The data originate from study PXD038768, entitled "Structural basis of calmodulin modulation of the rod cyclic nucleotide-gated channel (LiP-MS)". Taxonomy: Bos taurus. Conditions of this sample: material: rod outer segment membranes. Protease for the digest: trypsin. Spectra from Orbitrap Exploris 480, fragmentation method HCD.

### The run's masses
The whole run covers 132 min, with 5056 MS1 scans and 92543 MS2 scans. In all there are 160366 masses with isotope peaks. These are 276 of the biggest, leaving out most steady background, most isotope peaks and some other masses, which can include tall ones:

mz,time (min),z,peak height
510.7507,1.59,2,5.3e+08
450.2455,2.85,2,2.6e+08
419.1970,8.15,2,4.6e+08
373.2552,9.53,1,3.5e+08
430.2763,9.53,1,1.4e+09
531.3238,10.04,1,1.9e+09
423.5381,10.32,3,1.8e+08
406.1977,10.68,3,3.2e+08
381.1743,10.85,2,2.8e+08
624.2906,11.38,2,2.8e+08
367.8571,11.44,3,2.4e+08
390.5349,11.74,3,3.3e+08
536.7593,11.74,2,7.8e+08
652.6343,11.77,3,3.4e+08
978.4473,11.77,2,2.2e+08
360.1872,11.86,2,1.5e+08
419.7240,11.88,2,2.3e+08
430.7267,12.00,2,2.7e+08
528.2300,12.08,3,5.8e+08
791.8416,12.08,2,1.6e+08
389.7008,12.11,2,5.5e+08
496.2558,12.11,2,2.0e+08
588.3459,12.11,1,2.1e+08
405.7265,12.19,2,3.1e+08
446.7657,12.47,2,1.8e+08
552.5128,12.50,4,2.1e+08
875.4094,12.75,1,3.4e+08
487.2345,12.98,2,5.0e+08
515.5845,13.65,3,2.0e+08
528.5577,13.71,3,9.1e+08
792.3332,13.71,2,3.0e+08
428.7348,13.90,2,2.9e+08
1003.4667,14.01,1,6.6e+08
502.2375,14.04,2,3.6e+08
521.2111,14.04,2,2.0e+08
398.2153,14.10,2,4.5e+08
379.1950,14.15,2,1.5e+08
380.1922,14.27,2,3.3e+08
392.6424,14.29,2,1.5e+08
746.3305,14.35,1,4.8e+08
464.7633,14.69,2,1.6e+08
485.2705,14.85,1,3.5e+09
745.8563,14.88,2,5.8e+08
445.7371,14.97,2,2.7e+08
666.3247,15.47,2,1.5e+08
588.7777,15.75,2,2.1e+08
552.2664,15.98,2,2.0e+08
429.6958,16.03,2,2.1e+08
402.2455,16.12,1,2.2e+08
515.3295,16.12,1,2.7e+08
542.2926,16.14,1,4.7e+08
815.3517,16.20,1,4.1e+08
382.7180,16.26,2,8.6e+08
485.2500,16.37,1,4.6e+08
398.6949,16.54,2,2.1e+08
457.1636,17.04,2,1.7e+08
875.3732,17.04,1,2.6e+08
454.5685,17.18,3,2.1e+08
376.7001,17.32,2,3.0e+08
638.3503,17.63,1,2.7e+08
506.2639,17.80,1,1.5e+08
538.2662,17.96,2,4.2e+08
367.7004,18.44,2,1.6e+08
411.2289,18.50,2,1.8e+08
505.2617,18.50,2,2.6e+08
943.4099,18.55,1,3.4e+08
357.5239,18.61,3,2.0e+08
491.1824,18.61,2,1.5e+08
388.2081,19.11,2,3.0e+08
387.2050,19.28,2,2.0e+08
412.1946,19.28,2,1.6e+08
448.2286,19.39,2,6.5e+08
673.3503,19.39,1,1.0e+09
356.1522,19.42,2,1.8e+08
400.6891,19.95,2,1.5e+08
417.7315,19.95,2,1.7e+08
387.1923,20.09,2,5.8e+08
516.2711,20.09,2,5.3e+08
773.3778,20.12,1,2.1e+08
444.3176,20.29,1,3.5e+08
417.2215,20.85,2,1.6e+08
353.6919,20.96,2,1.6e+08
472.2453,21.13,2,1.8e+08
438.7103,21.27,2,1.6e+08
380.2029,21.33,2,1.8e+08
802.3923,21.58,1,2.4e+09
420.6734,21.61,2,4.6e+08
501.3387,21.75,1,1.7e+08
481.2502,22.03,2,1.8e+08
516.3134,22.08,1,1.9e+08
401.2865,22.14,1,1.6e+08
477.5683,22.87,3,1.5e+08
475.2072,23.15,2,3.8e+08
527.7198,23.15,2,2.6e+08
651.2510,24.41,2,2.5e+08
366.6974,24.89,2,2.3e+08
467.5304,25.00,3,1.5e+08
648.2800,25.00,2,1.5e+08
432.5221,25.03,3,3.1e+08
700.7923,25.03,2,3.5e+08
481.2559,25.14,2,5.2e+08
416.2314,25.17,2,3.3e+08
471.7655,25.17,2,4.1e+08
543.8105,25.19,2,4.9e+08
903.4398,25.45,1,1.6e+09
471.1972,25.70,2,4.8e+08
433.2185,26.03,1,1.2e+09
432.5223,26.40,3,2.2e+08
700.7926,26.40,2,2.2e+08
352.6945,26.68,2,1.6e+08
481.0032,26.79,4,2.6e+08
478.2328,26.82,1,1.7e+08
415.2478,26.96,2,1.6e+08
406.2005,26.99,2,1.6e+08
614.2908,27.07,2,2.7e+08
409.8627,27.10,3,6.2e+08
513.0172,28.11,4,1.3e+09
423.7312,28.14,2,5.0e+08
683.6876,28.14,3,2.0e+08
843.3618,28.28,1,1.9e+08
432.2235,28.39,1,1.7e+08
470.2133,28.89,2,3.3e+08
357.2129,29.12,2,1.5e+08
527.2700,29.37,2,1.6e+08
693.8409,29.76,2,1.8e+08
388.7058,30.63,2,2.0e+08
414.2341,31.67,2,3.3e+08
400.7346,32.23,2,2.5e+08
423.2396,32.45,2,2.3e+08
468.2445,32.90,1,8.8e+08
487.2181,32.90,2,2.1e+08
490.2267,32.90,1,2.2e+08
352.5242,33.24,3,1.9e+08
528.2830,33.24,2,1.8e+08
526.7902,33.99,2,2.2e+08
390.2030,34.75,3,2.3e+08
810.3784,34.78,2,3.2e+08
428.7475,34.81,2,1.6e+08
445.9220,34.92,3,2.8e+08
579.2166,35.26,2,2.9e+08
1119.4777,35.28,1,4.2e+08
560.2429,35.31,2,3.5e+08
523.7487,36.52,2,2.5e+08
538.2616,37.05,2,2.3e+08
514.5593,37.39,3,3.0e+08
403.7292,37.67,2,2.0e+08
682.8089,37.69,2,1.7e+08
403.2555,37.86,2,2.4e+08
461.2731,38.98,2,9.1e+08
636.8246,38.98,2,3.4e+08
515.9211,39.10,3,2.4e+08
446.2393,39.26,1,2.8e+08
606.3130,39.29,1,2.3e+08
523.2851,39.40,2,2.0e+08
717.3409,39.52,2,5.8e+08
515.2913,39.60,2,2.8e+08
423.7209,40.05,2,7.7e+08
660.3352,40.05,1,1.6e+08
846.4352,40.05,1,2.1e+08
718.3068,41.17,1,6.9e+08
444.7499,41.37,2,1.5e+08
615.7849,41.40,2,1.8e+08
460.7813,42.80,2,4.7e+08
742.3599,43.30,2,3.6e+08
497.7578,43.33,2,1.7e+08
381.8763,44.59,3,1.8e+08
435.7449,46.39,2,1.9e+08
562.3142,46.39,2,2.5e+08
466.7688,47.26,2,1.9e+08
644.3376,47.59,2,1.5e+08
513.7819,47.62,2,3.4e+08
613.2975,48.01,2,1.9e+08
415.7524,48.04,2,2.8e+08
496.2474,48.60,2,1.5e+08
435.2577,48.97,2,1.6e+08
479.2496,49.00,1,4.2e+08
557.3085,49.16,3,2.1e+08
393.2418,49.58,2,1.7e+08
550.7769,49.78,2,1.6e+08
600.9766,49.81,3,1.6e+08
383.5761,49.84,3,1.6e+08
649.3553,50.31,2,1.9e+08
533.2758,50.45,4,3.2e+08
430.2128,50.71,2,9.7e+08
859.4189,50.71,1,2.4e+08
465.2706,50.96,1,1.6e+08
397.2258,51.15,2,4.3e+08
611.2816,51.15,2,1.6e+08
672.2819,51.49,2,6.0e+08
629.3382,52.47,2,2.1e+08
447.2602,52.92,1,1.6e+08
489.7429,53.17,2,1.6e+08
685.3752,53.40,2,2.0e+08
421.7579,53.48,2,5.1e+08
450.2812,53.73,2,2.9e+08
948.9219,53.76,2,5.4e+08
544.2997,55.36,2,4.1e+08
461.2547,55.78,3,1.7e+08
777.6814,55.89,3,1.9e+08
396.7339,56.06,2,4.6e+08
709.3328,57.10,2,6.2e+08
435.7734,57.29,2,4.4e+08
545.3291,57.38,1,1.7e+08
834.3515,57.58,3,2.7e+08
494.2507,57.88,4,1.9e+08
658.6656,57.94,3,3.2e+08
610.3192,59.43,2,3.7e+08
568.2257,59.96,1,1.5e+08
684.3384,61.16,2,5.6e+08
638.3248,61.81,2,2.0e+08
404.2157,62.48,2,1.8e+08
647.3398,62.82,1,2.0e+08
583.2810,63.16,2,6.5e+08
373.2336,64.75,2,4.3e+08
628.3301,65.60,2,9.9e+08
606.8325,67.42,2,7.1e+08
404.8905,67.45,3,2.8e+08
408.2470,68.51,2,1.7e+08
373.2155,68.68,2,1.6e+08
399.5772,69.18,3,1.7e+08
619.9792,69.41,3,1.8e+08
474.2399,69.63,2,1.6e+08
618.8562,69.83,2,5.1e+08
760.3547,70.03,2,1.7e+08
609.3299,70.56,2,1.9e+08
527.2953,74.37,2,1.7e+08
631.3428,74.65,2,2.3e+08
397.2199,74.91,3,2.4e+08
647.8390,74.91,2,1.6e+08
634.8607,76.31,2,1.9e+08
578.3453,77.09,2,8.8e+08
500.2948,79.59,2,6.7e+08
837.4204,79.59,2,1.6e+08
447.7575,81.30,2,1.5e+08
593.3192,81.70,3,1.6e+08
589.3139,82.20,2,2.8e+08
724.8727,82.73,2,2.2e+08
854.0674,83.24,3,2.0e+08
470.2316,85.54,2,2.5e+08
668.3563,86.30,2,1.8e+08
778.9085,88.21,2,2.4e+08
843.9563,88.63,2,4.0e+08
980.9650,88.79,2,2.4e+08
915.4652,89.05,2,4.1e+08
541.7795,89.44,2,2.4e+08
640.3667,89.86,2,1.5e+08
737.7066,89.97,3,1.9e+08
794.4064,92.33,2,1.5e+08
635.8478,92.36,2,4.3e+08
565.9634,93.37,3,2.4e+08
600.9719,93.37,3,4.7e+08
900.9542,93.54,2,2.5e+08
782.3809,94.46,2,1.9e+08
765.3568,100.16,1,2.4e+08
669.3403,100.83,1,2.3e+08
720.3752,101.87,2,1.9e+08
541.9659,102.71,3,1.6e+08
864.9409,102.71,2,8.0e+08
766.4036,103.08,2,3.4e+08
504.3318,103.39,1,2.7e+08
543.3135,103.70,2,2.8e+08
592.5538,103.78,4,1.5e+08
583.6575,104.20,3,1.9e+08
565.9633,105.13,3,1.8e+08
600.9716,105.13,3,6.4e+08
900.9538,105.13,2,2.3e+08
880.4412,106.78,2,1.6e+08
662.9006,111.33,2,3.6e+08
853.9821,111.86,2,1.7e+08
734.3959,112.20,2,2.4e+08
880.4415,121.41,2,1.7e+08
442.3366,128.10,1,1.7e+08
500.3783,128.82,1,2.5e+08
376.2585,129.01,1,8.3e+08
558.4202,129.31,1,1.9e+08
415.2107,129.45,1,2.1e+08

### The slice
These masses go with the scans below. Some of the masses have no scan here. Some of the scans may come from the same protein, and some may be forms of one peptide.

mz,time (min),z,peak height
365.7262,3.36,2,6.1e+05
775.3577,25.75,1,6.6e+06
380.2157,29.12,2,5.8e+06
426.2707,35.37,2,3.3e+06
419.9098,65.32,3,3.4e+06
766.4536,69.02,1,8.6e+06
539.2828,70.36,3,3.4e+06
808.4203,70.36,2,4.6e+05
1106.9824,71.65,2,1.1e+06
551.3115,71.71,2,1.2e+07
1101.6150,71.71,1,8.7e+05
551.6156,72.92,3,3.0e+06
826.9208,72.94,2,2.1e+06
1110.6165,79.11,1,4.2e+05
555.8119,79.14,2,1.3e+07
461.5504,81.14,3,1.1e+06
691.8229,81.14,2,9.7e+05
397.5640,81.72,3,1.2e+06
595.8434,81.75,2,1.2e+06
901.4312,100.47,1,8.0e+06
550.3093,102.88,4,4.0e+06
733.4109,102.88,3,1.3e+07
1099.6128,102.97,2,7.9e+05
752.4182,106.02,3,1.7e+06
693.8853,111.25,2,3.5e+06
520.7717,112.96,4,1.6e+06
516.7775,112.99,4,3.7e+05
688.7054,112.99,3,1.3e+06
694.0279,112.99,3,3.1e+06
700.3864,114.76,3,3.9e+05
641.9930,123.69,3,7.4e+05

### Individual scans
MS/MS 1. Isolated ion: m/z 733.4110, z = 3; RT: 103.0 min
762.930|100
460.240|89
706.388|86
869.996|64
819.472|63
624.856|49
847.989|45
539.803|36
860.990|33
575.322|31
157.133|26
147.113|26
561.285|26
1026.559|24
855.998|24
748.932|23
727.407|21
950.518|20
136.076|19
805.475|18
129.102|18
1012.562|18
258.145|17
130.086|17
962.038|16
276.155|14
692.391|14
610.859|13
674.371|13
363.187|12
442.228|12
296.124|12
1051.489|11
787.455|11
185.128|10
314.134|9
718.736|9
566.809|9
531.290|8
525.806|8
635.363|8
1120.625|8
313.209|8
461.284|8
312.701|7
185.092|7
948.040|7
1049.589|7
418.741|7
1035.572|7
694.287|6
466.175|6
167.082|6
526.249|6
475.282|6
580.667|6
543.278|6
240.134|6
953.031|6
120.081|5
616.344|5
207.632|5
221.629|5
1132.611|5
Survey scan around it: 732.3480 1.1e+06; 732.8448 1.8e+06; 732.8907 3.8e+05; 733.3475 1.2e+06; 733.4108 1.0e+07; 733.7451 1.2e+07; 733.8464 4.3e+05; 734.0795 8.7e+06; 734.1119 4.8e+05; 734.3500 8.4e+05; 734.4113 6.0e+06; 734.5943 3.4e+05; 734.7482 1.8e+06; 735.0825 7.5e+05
Peptide call: RREPLPSLEAVYLITPSEK
Confidence: 99%
Source protein: Syntaxin-binding protein 1 (STXBP1, P61763)
Fragment matches:
129.102	y1-H2O
130.086	y1-NH3
136.076	Y immonium
147.113	y1
167.082	internal-PS-H2O
185.092	internal-PS
221.629	b3++
258.145	y2-H2O
276.155	y2
296.124	internal-PSE-H2O
313.209	b2
314.134	internal-PSE
363.187	y3
418.741	b7++
442.228	y4-H2O
460.240	y4
475.282	b8++
531.290	b9-NH3++
539.803	b9++
543.278	y5-H2O
561.285	y5
566.809	b10-NH3++
575.322	b10++
616.344	b11-NH3++
624.856	b11++
635.363	b5-NH3
674.371	y6
706.388	b12++
727.407	p-H2O+++
762.930	b13++
787.455	y7
819.472	b14++
860.990	b15-H2O++
869.996	b15++
950.518	y8
953.031	b17-H2O++
962.038	b17++
1012.562	y18-H2O++
1026.559	b18++
1049.589	y9
1120.625	y10
1132.611	b10-NH3

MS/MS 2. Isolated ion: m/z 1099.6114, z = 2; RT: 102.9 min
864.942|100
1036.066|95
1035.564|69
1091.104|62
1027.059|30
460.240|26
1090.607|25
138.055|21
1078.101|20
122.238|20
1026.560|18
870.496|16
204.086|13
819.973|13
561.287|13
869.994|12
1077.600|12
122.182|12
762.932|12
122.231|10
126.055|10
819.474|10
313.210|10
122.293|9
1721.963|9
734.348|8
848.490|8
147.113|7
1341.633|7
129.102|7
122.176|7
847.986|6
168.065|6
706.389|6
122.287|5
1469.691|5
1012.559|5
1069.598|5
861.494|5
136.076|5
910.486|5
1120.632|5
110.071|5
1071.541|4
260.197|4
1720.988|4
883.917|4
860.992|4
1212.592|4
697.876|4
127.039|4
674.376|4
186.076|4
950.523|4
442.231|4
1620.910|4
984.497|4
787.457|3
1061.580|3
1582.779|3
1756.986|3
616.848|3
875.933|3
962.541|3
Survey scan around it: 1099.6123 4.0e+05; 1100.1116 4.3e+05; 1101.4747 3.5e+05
Same neutral mass as scan 1, at another charge and at about the same time. Recurring here: scan 1's b18++, y1, y4, y5, y6, y7, y8 and y10.
Peptide call: RREPLPSLEAVYLITPSEK
Confidence: 99%
Source protein: Syntaxin-binding protein 1 (STXBP1, P61763)
Fragment matches:
129.102	y1-H2O
136.076	Y immonium
147.113	y1
313.210	b2
442.231	y4-H2O
460.240	y4
561.287	y5
674.376	y6
697.876	b12-NH3++
706.389	b12++
762.932	b13++
787.457	y7
819.474	b14++
819.973	b14++ isotope
860.992	b15-H2O++
861.494	b15-NH3++
869.994	b15++
870.496	b15++ isotope
950.523	y8
1012.559	y18-H2O++
1026.560	b18++
1027.059	b18++ isotope
1061.580	b9-NH3
1090.607	p-H2O++
1091.104	p-NH3++
1120.632	y10
1620.910	b14-NH3
1720.988	b15-H2O
1721.963	b15-NH3
1756.986	y16

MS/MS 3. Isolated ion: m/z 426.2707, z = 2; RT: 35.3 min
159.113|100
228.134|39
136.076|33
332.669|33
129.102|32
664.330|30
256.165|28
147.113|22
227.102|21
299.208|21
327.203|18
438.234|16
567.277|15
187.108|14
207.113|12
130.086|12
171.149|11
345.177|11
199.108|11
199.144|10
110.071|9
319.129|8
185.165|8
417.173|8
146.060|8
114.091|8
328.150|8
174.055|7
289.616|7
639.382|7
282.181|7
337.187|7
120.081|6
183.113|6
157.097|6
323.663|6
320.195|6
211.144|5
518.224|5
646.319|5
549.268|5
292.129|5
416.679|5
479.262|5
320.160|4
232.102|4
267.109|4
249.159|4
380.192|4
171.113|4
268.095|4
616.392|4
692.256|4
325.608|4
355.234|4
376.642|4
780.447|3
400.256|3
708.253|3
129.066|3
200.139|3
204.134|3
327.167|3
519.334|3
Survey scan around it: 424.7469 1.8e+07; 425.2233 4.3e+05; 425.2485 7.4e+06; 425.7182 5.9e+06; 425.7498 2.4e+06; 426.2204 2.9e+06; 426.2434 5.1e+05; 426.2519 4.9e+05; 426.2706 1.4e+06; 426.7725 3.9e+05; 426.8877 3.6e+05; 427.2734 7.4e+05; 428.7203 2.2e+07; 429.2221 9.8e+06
Peptide call: IVHEILK
Confidence: 85%
Source protein: Anoctamin (ANO2, A0A3Q1MTB4)
Fragment matches:
110.071	H immonium
129.102	y1-H2O
130.086	y1-NH3
147.113	y1
185.165	a2
320.195	y5++
479.262	b4
639.382	y5

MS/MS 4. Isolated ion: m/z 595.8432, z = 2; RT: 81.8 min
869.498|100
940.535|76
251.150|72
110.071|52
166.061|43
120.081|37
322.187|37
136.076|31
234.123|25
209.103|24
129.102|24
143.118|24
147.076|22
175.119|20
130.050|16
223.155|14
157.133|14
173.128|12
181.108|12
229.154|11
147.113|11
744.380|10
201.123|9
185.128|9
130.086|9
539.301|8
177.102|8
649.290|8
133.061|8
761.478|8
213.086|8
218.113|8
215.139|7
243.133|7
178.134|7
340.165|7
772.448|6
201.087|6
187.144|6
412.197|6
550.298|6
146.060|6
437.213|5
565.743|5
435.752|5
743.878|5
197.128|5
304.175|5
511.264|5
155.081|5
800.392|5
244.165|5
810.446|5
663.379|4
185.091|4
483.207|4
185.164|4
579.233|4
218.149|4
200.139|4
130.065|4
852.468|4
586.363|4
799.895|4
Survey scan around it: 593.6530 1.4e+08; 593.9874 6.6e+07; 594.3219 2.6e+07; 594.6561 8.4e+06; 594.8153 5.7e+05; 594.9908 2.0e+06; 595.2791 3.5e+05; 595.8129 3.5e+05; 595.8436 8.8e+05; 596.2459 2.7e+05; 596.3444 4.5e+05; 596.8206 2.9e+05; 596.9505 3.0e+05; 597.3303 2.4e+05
Peptide call: IHAPWQVLAR
Confidence: 99%
Source protein: Anoctamin (ANO2, A0A3Q1MTB4)
Fragment matches:
110.071	H immonium
157.133	internal-LA-CO
175.119	y1
181.108	internal-HA-CO
185.128	internal-LA
209.103	internal-HA
223.155	a2
251.150	b2
304.175	b3-H2O
322.187	b3
412.197	internal-PWQ
511.264	internal-PWQV
539.301	y9++
586.363	y5
772.448	y6
852.468	y7-NH3
869.498	y7
940.535	y8

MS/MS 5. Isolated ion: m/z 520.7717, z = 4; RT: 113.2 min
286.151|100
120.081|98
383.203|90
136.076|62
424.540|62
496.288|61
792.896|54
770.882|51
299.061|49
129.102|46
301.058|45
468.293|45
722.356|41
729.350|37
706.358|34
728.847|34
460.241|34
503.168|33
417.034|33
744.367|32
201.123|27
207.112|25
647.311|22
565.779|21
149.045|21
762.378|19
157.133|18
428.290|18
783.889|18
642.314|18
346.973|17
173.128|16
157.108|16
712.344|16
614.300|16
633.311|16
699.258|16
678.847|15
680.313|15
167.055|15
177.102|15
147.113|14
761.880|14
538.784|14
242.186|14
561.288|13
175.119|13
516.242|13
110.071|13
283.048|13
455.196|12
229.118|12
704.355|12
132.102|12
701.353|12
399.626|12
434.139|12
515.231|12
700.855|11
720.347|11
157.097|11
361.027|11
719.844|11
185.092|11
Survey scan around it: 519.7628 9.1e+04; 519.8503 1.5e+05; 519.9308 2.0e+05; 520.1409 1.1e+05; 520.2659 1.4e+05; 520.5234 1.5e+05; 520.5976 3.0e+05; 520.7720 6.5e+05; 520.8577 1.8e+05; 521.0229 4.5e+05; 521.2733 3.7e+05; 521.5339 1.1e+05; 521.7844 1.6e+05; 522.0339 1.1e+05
Relative to scan 2, this peptide measures about 118.15 Da lighter. Recurring here: scan 2's y1, y4 and y5. Shifted by that mass, divided by the ion's charge: that scan's b12++ to 647.311 (b11++ here).
Peptide call: REPLPSLEAVYLITPSEK and a calcium ion in place of two protons (+37.947 Da), position not fixed by the fragments
Confidence: 90%
Source protein: Syntaxin-binding protein 1 (STXBP1, P61763)
Fragment matches:
129.102	y1-H2O
136.076	Y immonium
147.113	y1
286.151	b2
383.203	b3
460.241	y4
468.293	a4
496.288	b4
516.242	b9++
561.288	y5
565.779	b10++
647.311	b11++
700.855	y12++
701.353	y12++ isotope
744.367	y13++
783.889	y14-H2O++
792.896	y14++

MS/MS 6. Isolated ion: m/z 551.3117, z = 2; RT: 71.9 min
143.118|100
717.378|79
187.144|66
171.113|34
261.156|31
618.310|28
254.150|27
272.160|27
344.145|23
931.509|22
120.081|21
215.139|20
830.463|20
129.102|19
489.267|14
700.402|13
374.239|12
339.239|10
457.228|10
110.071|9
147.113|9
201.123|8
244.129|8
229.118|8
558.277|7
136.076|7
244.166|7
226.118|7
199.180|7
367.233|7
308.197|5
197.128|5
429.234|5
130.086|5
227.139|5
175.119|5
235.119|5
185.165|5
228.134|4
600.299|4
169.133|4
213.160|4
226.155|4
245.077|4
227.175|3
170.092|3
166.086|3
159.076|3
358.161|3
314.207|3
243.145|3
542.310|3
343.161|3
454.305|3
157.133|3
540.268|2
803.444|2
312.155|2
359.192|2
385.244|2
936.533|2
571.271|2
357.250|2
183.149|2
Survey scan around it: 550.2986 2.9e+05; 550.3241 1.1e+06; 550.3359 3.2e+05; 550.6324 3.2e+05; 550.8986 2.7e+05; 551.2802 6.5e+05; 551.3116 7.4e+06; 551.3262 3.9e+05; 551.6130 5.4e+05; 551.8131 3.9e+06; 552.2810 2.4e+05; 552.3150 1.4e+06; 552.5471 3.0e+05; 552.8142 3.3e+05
Peptide call: GITIVEDINK
Confidence: 99%
Source protein: Syntaxin-binding protein 1 (STXBP1, P61763)
Fragment matches:
129.102	y1-H2O
130.086	y1-NH3
143.118	a2
147.113	y1
171.113	b2
185.165	internal-IV-CO
187.144	internal-IT-CO
197.128	internal-IT-H2O
201.123	internal-VE-CO
213.160	internal-IV
215.139	internal-IT
228.134	internal-IN
229.118	internal-VE
243.145	y2-H2O
244.129	y2-NH3
244.166	a3
245.077	internal-ED
254.150	b3-H2O
261.156	y2
272.160	b3
314.207	internal-TIV
343.161	internal-DIN
344.145	internal-VED
357.250	a4
358.161	internal-EDI
359.192	y6++
367.233	b4-H2O
374.239	y3
385.244	b4
457.228	internal-IVED
489.267	y4
542.310	p-H2O++
600.299	y5-H2O
618.310	y5
717.378	y6
830.463	y7
931.509	y8

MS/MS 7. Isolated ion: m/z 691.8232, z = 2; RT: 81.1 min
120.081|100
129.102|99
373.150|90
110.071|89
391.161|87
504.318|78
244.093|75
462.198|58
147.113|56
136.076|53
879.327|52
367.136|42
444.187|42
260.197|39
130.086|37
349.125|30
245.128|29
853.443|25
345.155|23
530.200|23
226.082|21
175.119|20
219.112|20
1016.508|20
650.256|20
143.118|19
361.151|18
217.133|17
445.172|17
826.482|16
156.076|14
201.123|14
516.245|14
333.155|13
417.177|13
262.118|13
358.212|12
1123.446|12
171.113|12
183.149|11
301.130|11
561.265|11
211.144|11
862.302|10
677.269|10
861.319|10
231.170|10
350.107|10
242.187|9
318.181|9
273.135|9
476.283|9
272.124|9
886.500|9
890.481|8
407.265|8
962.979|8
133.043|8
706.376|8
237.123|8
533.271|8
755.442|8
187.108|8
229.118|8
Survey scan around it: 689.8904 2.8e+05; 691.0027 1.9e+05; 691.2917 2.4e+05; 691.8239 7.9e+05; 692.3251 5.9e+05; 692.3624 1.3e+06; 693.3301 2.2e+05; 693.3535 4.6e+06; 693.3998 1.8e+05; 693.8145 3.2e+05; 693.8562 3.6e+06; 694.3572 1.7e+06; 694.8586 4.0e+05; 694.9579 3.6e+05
Peptide call: NDHYFSDPFLK
Confidence: 99%
Source protein: Serum paraoxonase/arylesterase 2 (PON2, Q58DS7)
Fragment matches:
110.071	H immonium
120.081	F immonium
129.102	y1-H2O
130.086	y1-NH3
136.076	Y immonium
147.113	y1
217.133	internal-PF-CO
242.187	y2-H2O
245.128	internal-PF
260.197	y2
273.135	internal-HY-CO
301.130	internal-HY
349.125	b3-H2O
350.107	b3-NH3
358.212	internal-PFL
367.136	b3
407.265	y3
504.318	y4
530.200	b4
677.269	b5
706.376	y6
853.443	y7
861.319	b7-H2O
862.302	b7-NH3
879.327	b7
1016.508	y8
1123.446	b9

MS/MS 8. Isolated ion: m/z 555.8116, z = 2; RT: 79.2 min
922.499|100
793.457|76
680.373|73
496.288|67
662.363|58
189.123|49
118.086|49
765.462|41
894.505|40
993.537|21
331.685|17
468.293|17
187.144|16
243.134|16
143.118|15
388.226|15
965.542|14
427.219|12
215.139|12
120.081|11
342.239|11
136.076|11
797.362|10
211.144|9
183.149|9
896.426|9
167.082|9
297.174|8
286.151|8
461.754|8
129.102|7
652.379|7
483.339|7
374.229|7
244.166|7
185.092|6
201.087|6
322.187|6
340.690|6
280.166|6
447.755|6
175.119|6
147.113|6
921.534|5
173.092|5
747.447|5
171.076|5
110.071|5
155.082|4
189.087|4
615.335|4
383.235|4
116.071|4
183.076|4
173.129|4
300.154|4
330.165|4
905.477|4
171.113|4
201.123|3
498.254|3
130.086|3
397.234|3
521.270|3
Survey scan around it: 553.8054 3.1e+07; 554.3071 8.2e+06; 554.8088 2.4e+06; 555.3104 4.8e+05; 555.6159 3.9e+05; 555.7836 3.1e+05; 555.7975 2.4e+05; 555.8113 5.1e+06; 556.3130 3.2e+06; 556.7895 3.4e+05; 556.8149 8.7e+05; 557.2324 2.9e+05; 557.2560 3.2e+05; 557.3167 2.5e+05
Peptide call: REPLPSLEAV
Confidence: 99%
Source protein: Syntaxin-binding protein 1 (STXBP1, P61763)
Fragment matches:
118.086	y1
167.082	internal-PS-H2O
171.113	y2-H2O
173.092	internal-EA-CO
173.129	internal-SL-CO
183.076	internal-EA-H2O
183.149	internal-PL-CO
185.092	internal-PS
189.123	y2
201.087	internal-EA
201.123	internal-SL
211.144	internal-PL
215.139	internal-LE-CO
243.134	internal-LE
286.151	b2
297.174	b5++
300.154	y3-H2O
330.165	internal-SLE
331.685	b6-H2O++
340.690	b6++
388.226	b7-H2O++
397.234	b7++
427.219	internal-PSLE
461.754	b8++
468.293	a4
496.288	b4
498.254	internal-PSLEA
615.335	y6
652.379	a6
662.363	b6-H2O
680.373	b6
765.462	a7
793.457	b7
894.505	a8
905.477	b8-NH3
922.499	b8
965.542	a9
993.537	b9

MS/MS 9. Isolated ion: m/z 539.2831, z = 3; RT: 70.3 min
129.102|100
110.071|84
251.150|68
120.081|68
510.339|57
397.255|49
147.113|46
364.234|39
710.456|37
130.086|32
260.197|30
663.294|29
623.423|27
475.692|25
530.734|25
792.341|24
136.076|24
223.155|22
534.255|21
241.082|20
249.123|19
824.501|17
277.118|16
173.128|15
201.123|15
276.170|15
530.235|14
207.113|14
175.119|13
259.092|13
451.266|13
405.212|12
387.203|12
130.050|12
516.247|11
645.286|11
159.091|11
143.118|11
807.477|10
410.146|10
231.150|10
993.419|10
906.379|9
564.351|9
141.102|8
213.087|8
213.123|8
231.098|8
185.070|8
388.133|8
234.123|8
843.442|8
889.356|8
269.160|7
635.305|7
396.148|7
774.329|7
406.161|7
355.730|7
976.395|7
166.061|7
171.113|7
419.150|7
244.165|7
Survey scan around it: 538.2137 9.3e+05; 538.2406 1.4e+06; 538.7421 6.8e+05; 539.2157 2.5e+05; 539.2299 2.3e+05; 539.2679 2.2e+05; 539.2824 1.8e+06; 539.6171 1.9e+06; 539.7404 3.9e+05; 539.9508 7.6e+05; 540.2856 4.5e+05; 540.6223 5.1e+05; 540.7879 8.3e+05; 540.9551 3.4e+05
Peptide call: KFEEEENSLLHLK
Confidence: 99%
Source protein: Serum paraoxonase/arylesterase 2 (PON2, Q58DS7)
Fragment matches:
110.071	H immonium
120.081	F immonium
129.102	y1-H2O
130.086	y1-NH3
147.113	y1
173.128	internal-SL-CO
201.123	internal-SL
223.155	internal-LH-CO
231.098	internal-EE-CO
241.082	internal-EE-H2O
249.123	internal-FE-CO
251.150	internal-LH
259.092	internal-EE
260.197	y2
276.170	b2
277.118	internal-FE
355.730	y6++
364.234	internal-LLH
387.203	b3-H2O
388.133	internal-EEE
397.255	y3
405.212	b3
406.161	internal-FEE
451.266	internal-SLLH
510.339	y4
516.247	b4-H2O
534.255	b4
623.423	y5
635.305	a5
645.286	b5-H2O
663.294	b5
710.456	y6
774.329	b6-H2O
792.341	b6
807.477	y7-NH3
824.501	y7
889.356	b7-NH3
906.379	b7
976.395	b8-NH3
993.419	b8

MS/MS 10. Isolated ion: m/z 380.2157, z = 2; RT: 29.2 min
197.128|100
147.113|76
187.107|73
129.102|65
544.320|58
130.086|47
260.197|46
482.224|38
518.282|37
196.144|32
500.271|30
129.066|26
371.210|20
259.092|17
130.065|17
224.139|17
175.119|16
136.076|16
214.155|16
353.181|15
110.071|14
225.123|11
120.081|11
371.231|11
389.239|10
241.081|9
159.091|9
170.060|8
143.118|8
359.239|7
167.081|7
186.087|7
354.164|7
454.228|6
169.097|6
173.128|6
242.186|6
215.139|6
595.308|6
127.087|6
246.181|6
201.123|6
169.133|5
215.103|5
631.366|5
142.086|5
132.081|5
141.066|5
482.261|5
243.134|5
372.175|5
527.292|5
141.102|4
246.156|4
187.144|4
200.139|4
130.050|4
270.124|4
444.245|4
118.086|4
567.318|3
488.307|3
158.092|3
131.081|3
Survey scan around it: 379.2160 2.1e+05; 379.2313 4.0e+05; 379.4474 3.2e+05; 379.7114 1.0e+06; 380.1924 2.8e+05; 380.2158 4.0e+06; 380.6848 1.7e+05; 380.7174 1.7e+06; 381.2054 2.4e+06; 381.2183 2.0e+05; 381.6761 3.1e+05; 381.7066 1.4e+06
Peptide call: AGEELLK
Confidence: 40%
Also possible: AGLEELK (10%); AGLELEK (5%)
Fragment matches (top candidate):
129.066	b2
129.102	y1-H2O
130.086	y1-NH3
147.113	y1
242.186	y2-H2O
260.197	y2
354.164	internal-EEL-H2O
371.210	p-H2O++
372.175	internal-EEL
482.224	b5-H2O
595.308	b6-H2O
631.366	y5

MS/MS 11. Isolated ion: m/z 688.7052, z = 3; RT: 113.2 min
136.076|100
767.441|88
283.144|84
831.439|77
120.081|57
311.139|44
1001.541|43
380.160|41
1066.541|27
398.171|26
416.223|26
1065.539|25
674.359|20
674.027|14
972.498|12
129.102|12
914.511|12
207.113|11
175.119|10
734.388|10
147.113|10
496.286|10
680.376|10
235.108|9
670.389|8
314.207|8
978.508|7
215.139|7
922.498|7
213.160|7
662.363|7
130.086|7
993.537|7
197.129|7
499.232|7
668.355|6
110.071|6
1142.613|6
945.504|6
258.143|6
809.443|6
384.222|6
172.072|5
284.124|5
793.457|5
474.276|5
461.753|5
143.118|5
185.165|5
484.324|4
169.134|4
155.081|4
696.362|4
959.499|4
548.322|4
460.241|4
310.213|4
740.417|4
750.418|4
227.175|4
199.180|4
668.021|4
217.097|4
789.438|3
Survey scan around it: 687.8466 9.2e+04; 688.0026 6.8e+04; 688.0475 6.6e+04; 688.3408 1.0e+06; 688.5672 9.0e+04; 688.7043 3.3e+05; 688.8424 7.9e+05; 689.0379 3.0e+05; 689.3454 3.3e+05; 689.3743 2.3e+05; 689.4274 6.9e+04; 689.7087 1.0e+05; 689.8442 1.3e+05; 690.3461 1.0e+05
Relative to scan 8, this peptide measures about 953.49 Da heavier. Shared peaks include scan 8's b4, b6, b7, b8, b8++ and b9. Moved by the same mass: that scan's y2 to 1142.613 (y10 here).
Peptide call: REPLPSLEAVYLITPSEK with a sodium ion in place of a proton (+21.982 Da); the site is not settled
Confidence: 75%
Source protein: Syntaxin-binding protein 1 (STXBP1, P61763), if the peptide is right
Fragment matches:
129.102	y1-H2O
130.086	y1-NH3
136.076	Y immonium
147.113	y1
461.753	b8++
496.286	b4
662.363	b6-H2O
680.376	b6
696.362	y6
793.457	b7
809.443	y7
922.498	b8
945.504	y17-H2O++
959.499	b17++
972.498	y8
993.537	b9
1142.613	y10

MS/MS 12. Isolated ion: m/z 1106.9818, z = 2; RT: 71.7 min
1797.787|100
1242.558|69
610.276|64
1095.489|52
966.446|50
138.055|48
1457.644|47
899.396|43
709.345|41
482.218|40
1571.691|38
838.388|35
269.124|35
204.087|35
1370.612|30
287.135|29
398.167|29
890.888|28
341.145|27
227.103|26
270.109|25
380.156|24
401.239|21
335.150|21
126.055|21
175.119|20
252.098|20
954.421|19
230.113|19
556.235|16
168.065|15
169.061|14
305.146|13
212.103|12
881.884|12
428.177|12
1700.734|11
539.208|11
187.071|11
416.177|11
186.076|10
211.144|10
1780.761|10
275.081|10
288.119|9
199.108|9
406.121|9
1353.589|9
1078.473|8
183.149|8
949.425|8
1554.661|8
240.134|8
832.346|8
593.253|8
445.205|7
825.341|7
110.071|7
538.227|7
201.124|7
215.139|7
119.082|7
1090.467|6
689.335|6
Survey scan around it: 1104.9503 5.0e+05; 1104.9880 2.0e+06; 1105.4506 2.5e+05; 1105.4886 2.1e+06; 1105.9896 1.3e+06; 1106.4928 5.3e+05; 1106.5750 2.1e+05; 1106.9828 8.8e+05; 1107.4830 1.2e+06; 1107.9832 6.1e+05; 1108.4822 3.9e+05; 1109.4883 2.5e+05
Peptide call: EGTQPENSQFEQEVQFC(cam)R
Confidence: 99%
Source protein: Anoctamin (ANO2, A0A3Q1MTB4)
Fragment matches:
169.061	b2-H2O
175.119	y1
187.071	b2
199.108	internal-PE-CO
212.103	internal-TQ-H2O
227.103	internal-PE
230.113	internal-TQ
269.124	internal-GTQ-H2O
270.109	b3-H2O
287.135	internal-GTQ
288.119	b3
335.150	y2
341.145	internal-PEN
398.167	b4-H2O
416.177	b4
428.177	internal-PENS
482.218	y3
556.235	internal-PENSQ
593.253	y4-NH3
610.276	y4
709.345	y5
825.341	b8-H2O
838.388	y6
890.888	y14-NH3++
899.396	y14++
949.425	y7-NH3
954.421	y15-H2O++
966.446	y7
1095.489	y8
1242.558	y9
1353.589	y10-NH3
1370.612	y10
1457.644	y11
1554.661	y12-NH3
1571.691	y12
1700.734	y13
1780.761	y14-NH3
1797.787	y14

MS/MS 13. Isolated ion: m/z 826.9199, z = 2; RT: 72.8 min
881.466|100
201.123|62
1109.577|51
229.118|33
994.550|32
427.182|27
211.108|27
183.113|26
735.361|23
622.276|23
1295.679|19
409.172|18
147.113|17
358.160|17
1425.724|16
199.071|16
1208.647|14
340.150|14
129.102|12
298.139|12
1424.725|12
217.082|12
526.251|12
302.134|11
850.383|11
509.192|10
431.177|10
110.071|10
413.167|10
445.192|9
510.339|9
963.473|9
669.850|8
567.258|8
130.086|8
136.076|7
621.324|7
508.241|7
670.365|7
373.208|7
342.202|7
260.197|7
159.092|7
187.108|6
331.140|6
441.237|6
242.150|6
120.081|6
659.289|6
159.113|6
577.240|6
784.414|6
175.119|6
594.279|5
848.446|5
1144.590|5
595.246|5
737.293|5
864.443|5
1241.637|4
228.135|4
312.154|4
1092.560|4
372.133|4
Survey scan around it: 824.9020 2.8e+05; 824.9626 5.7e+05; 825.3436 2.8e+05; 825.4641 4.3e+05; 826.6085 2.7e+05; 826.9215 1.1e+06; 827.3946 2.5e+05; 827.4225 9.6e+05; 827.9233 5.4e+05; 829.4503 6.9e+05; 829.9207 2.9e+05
Peptide call: EVESVDLPNC(cam)HLIK
Confidence: 99%
Source protein: Serum paraoxonase/arylesterase 2 (PON2, Q58DS7)
Fragment matches:
110.071	H immonium
129.102	y1-H2O
130.086	y1-NH3
147.113	y1
159.113	internal-SV-CO
187.108	internal-SV
199.071	internal-ES-H2O
201.123	a2
211.108	b2-H2O
217.082	internal-ES
229.118	b2
260.197	y2
302.134	internal-SVD
340.150	b3-H2O
358.160	b3
372.133	internal-PNC(cam)
427.182	b4-H2O
431.177	internal-ESVD
441.237	y7++
445.192	b4
509.192	internal-PNC(cam)H
510.339	y4
526.251	b5-H2O
622.276	internal-PNC(cam)HL
659.289	b6
670.365	y5
735.361	internal-PNC(cam)HLI
784.414	y6
864.443	y7-NH3
881.466	y7
994.550	y8
1092.560	y9-NH3
1109.577	y9
1208.647	y10
1295.679	y11
1424.725	y12
1425.724	y12 isotope

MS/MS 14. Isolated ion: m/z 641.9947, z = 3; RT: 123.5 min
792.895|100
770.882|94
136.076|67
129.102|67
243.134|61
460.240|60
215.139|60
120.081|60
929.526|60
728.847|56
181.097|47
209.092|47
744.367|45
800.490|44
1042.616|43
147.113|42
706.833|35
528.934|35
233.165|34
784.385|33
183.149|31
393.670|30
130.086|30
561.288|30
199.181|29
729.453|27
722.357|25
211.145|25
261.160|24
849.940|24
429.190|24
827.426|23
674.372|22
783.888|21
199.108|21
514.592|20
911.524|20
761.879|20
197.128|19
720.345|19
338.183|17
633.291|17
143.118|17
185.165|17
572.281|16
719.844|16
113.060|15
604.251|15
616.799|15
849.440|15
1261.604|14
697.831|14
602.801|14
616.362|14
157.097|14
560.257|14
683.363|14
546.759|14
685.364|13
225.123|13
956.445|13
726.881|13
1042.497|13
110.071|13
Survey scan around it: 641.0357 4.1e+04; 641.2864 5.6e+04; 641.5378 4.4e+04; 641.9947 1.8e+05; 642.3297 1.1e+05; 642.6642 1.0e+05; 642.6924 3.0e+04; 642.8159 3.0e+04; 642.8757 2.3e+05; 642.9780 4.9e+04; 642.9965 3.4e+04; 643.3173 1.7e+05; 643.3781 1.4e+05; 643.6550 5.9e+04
Peptide call: EPLPSLEAVYLITPSEK, carrying a potassium ion in place of a proton (+37.956 Da) at an undetermined site
Confidence: 40%
Source protein: Syntaxin-binding protein 1 (STXBP1, P61763), if the peptide is right
Fragment matches:
129.102	y1-H2O
130.086	y1-NH3
136.076	Y immonium
147.113	y1
199.108	a2
209.092	b2-H2O
460.240	y4
528.934	y14+++
561.288	y5
674.372	y6
744.367	y13++
783.888	y14-H2O++
784.385	y14-NH3++
792.895	y14++
849.440	y15++
849.940	y15++ isotope
956.445	b9-H2O

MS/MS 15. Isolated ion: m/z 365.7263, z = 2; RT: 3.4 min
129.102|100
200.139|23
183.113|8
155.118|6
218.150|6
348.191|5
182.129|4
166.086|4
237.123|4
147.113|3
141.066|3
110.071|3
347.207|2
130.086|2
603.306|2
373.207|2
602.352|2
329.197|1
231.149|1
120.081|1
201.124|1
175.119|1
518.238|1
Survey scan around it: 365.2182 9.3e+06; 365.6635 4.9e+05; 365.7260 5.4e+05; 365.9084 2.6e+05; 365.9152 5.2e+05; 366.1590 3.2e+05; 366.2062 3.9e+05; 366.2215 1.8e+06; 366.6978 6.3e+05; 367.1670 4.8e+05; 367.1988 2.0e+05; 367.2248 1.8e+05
Peptide call: KALEAAK
Confidence: 80%
Fragment matches:
129.102	y1-H2O
130.086	y1-NH3
147.113	y1
182.129	b2-H2O
183.113	b2-NH3
200.139	b2
201.124	y2-NH3
218.150	y2
602.352	y6

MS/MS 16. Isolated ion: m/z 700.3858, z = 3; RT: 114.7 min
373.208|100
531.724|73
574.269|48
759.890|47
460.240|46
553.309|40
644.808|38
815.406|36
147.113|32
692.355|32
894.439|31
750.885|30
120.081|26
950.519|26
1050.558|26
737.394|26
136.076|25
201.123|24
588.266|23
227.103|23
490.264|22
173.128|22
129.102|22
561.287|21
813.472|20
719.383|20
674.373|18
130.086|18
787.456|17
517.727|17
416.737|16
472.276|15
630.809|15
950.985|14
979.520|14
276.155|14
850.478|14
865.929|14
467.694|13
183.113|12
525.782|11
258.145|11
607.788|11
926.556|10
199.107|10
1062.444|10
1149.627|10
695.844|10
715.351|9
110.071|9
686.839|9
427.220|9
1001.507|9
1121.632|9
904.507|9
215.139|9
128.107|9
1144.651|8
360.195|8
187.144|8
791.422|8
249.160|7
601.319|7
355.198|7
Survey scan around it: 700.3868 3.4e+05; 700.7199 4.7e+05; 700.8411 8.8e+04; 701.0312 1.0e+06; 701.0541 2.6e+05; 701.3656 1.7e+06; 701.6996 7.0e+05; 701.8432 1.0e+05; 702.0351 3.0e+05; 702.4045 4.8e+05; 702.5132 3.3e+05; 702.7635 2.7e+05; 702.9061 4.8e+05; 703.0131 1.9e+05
Relative to scan 5, this peptide measures about 19.08 Da heavier. The peaks in common include scan 5's y1, y4 and y5. Shifted by that mass, divided by the ion's charge: scan 5's b9++ to 525.782.
Peptide call: (cam)-REPLPSLEAVYLITPSEK
Confidence: 50%
Also possible: RE(cam)PLPSLEAVYLITPSEK (10%)
Localization is not certain.
Source protein: Syntaxin-binding protein 1 (STXBP1, P61763), if the peptide is right
Fragment matches (top candidate):
129.102	y1-H2O
130.086	y1-NH3
136.076	Y immonium
147.113	y1
258.145	y2-H2O
276.155	y2
360.195	b6-H2O++
416.737	b7-H2O++
427.220	internal-PSLE
460.240	y4
490.264	b8++
525.782	b9++
553.309	b4
561.287	y5
674.373	y6
719.383	b6-H2O
737.394	b6
787.456	y7
850.478	b7
950.519	y8
979.520	b8
1050.558	b9
1121.632	a10
1149.627	b10

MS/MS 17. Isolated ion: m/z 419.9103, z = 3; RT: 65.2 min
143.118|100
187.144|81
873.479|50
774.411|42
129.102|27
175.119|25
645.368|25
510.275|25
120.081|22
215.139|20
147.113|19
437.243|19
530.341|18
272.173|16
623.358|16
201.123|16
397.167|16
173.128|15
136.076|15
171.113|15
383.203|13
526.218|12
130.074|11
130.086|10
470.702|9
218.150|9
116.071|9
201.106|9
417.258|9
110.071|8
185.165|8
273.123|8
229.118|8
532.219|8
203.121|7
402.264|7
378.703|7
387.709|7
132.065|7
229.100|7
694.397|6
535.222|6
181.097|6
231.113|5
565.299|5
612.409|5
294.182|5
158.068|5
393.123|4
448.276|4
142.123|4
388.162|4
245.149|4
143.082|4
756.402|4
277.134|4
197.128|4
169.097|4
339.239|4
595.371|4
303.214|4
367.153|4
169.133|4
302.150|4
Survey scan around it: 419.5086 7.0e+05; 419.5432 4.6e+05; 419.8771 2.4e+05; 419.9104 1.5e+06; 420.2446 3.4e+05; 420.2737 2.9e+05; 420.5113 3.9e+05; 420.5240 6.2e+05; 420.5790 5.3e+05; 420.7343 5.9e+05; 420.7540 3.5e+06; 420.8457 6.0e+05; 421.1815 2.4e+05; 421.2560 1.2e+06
Relative to scan 6, the neutral mass is about 156.10 Da heavier. Shared peaks include that scan's b2. Moved by the same mass: that scan's y1 to 303.214 (y2 here), y2 to 417.258 (y3 here), y3 to 530.341 (y4 here), y4 to 645.368 (y5 here), y5 to 774.411 (y6 here).
Peptide call: GITIVEDINKR
Confidence: 99%
Source protein: Syntaxin-binding protein 1 (STXBP1, P61763)
Fragment matches:
143.118	a2
171.113	b2
175.119	y1
303.214	y2
378.703	y6-H2O++
387.709	y6++
417.258	y3
437.243	y7++
530.341	y4
645.368	y5
756.402	y6-H2O
774.411	y6
873.479	y7

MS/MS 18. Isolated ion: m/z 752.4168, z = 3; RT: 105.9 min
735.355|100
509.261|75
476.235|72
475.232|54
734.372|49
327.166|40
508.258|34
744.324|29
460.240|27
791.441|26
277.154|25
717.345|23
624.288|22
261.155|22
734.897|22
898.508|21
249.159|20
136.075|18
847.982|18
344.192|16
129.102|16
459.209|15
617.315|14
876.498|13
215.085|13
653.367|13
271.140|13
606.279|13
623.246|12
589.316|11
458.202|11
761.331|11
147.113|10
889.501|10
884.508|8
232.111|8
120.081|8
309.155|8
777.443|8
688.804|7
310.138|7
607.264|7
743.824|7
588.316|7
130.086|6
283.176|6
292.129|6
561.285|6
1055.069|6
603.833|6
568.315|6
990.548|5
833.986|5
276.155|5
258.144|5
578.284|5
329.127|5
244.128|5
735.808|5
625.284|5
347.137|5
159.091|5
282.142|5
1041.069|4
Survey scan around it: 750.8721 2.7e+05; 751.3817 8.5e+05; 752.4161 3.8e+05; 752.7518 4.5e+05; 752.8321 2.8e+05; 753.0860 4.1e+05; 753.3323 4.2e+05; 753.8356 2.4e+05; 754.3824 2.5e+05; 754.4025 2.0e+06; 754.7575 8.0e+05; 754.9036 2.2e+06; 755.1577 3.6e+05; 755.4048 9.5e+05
Peptide call: RREPLPSLE(cam)AVYLITPSEK
Confidence: 20%
Also possible: RRE(cam)PLPSLEAVYLITPSEK (15%); (cam)-RREPLPSLEAVYLITPSEK (5%)
Localization is not certain.
Source protein: Syntaxin-binding protein 1 (STXBP1, P61763), if the peptide is right
Fragment matches (top candidate):
129.102	y1-H2O
130.086	y1-NH3
136.075	Y immonium
147.113	y1
258.144	y2-H2O
276.155	y2
460.240	y4
561.285	y5
568.315	b9++
603.833	b10++
653.367	b11++
734.897	b12++
791.441	b13++
847.982	b14++
889.501	b15-H2O++
898.508	b15++
990.548	b17++
1041.069	y18-H2O++
1055.069	b18++

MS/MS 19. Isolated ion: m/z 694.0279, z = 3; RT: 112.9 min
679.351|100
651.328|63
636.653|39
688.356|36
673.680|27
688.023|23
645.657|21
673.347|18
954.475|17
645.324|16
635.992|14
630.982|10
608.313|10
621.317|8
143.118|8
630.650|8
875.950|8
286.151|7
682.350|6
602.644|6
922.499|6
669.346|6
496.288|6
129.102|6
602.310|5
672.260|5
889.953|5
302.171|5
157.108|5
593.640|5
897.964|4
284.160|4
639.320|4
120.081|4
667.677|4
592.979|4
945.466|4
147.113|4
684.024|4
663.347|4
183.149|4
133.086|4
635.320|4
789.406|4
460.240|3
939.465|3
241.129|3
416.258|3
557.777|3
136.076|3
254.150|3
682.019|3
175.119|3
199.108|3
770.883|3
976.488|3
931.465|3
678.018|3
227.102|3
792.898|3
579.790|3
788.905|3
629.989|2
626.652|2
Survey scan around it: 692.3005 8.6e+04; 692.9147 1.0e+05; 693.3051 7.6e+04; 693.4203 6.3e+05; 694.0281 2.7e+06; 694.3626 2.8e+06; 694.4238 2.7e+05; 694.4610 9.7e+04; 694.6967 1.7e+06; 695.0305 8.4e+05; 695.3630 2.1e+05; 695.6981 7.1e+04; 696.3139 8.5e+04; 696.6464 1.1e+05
Peptide call: unknown

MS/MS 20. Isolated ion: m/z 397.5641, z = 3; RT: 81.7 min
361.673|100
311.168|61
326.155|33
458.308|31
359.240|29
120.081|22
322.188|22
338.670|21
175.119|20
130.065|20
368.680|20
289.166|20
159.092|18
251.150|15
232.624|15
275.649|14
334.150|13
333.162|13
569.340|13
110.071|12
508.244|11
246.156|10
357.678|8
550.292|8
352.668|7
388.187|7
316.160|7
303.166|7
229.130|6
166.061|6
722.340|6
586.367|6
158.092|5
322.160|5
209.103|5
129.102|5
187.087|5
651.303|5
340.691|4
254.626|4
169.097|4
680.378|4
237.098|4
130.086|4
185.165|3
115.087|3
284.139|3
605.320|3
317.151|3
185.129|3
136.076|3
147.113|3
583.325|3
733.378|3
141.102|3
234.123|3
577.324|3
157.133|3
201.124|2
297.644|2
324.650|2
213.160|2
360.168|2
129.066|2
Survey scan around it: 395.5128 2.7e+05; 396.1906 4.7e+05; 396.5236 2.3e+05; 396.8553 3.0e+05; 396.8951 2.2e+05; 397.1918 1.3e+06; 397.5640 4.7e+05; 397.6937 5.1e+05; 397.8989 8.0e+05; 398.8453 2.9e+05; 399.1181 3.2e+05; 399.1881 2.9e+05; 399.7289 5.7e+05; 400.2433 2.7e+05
Same neutral mass as scan 4, at another charge and at about the same time. The peaks in common include that scan's b2, b3, y1 and y5.
Peptide call: IHAPWQVLAR
Confidence: 99%
Source protein: Anoctamin (ANO2, A0A3Q1MTB4)
Fragment matches:
110.071	H immonium
158.092	y1-NH3
159.092	W immonium
175.119	y1
229.130	y2-NH3
246.156	y2
251.150	b2
303.166	b5++
322.188	b3
359.240	y3
458.308	y4
569.340	y5-NH3
577.324	a5
586.367	y5
605.320	b5
733.378	b6

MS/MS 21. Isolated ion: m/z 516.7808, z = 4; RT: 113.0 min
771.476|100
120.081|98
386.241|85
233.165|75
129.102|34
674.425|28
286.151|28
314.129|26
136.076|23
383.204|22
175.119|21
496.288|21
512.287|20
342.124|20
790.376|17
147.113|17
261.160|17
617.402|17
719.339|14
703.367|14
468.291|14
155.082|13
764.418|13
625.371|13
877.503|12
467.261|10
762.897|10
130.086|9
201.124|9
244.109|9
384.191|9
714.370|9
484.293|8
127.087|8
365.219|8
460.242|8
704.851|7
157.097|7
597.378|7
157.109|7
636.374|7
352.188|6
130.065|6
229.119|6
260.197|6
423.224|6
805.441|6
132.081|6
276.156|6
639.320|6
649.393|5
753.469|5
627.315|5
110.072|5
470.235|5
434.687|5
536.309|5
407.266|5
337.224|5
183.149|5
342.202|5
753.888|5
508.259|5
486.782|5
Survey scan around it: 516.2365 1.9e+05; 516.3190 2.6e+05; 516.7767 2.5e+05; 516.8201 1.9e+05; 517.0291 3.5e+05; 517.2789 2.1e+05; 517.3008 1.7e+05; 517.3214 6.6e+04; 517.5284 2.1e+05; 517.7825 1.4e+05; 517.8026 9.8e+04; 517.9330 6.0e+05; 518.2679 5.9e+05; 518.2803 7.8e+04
Peptide call: REPLPSLEAVYLITPSEK with a sodium ion in place of a proton (+21.982 Da); the site is not settled
Confidence: 40%
Source protein: Syntaxin-binding protein 1 (STXBP1, P61763), if the peptide is right
Fragment matches:
129.102	y1-H2O
130.086	y1-NH3
136.076	Y immonium
147.113	y1
276.156	y2
286.151	b2
383.204	b3
460.242	y4
468.291	a4
496.288	b4
508.259	b9++

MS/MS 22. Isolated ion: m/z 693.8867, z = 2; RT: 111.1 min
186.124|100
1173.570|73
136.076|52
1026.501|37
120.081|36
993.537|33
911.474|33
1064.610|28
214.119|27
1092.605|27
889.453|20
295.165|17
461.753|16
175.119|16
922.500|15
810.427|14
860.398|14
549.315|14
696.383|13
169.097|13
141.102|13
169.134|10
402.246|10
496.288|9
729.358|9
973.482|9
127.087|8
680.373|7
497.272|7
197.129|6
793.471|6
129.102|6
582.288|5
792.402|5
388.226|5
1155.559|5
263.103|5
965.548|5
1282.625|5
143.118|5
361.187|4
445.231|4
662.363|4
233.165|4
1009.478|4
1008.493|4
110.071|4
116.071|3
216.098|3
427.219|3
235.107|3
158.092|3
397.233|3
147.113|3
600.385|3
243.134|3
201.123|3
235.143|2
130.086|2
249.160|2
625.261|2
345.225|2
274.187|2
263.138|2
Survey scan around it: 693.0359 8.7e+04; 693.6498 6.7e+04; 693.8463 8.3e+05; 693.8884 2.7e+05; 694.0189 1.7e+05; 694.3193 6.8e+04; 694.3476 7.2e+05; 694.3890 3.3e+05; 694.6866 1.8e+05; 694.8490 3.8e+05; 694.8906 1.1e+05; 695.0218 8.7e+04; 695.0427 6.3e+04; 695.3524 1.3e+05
Relative to scan 8, the neutral mass is about 276.15 Da heavier. Shared peaks include that scan's b4, b6, b7++, b8, b8++ and b9.
Peptide call: REPLPSLEAVYL
Confidence: 99%
Source protein: Syntaxin-binding protein 1 (STXBP1, P61763)
Fragment matches:
136.076	Y immonium
295.165	y2
388.226	b7-H2O++
397.233	b7++
427.219	internal-PSLE
461.753	b8++
496.288	b4
497.272	b9++
662.363	b6-H2O
680.373	b6
922.500	b8
965.548	a9
993.537	b9
1064.610	a10
1092.605	b10

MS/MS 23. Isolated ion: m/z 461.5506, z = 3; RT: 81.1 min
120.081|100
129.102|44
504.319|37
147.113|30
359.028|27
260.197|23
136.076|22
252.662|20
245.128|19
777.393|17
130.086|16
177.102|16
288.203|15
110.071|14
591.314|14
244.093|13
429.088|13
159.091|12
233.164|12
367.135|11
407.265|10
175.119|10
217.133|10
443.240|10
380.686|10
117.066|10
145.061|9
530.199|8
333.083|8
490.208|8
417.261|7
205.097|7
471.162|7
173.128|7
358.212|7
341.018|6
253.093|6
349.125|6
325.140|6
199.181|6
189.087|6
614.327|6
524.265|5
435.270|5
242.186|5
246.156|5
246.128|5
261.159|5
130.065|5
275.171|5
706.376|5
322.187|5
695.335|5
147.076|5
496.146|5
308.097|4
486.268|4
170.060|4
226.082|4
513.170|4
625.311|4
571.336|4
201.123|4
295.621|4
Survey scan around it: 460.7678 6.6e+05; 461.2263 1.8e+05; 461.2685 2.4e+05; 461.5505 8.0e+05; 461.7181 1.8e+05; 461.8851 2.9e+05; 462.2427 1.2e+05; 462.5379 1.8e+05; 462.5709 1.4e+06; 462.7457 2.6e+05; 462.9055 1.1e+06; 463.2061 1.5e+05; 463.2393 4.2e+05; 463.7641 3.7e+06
The same neutral mass as scan 7, in a different charge state and at about the same time. The peaks in common include that scan's b3, b4, y1, y2, y3, y4 and y6.
Peptide call: NDHYFSDPFLK
Confidence: 99%
Source protein: Serum paraoxonase/arylesterase 2 (PON2, Q58DS7)
Fragment matches:
110.071	H immonium
120.081	F immonium
129.102	y1-H2O
130.086	y1-NH3
136.076	Y immonium
147.113	y1
217.133	internal-PF-CO
233.164	internal-FL-CO
242.186	y2-H2O
245.128	internal-PF
252.662	y4++
253.093	internal-DH
260.197	y2
261.159	internal-FL
349.125	b3-H2O
358.212	internal-PFL
367.135	b3
407.265	y3
504.319	y4
513.170	b4-NH3
530.199	b4
706.376	y6

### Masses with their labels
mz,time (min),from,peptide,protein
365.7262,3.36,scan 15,KALEAAK (uncertain),-
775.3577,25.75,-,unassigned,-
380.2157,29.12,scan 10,AGEELLK (only a guess),-
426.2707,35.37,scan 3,IVHEILK,ANO2
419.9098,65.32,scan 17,GITIVEDINKR,STXBP1
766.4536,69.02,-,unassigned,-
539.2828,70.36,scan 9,KFEEEENSLLHLK,PON2
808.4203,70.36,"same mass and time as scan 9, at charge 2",KFEEEENSLLHLK,PON2
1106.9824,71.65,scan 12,EGTQPENSQFEQEVQFC(cam)R,ANO2
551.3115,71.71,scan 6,GITIVEDINK,STXBP1
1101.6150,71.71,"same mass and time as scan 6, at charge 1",GITIVEDINK,STXBP1
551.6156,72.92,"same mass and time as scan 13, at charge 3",EVESVDLPNC(cam)HLIK,PON2
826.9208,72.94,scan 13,EVESVDLPNC(cam)HLIK,PON2
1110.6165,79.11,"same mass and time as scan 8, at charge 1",REPLPSLEAV,STXBP1
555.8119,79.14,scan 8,REPLPSLEAV,STXBP1
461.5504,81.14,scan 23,NDHYFSDPFLK,PON2
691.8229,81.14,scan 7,NDHYFSDPFLK,PON2
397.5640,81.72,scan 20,IHAPWQVLAR,ANO2
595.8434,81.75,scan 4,IHAPWQVLAR,ANO2
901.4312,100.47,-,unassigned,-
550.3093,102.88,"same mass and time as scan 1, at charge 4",RREPLPSLEAVYLITPSEK,STXBP1
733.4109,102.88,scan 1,RREPLPSLEAVYLITPSEK,STXBP1
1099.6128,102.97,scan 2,RREPLPSLEAVYLITPSEK,STXBP1
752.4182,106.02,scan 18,RREPLPSLE(cam)AVYLITPSEK (only a guess),"STXBP1, if the peptide is right"
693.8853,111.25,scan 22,REPLPSLEAVYL,STXBP1
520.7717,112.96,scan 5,"REPLPSLEAVYLITPSEK and a calcium ion in place of two protons (+37.947 Da), position not fixed by the fragments",STXBP1
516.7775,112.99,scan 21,REPLPSLEAVYLITPSEK + a sodium ion in place of a proton (+21.982 Da) (site open) (only a guess),"STXBP1, if the peptide is right"
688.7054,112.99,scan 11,"REPLPSLEAVYLITPSEK and a sodium ion in place of a proton (+21.982 Da), position not fixed by the fragments (uncertain)","STXBP1, if the peptide is right"
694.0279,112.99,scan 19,unassigned,-
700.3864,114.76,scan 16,(cam)-REPLPSLEAVYLITPSEK (uncertain),"STXBP1, if the peptide is right"
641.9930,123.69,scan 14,EPLPSLEAVYLITPSEK with a potassium ion in place of a proton (+37.956 Da); the site is not settled (only a guess),"STXBP1, if the peptide is right"

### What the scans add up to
- Scans 1, 2, 5, 6, 8, 17 and 22: 6 peptides of Syntaxin-binding protein 1 (STXBP1, P61763). These scans cover residues 54-82 of its 594 residues. Scans 11, 14, 16, 18 and 21 may belong here too.
- Scans 3, 4, 12 and 20: 3 peptides of Anoctamin (ANO2, A0A3Q1MTB4). These scans cover residues 190-199, 282-288 and 863-880 of its 1005 residues.
- Scans 7, 9, 13 and 23: 3 peptides of Serum paraoxonase/arylesterase 2 (PON2, Q58DS7). These scans cover residues 33-46, 144-156 and 181-191 of its 354 residues.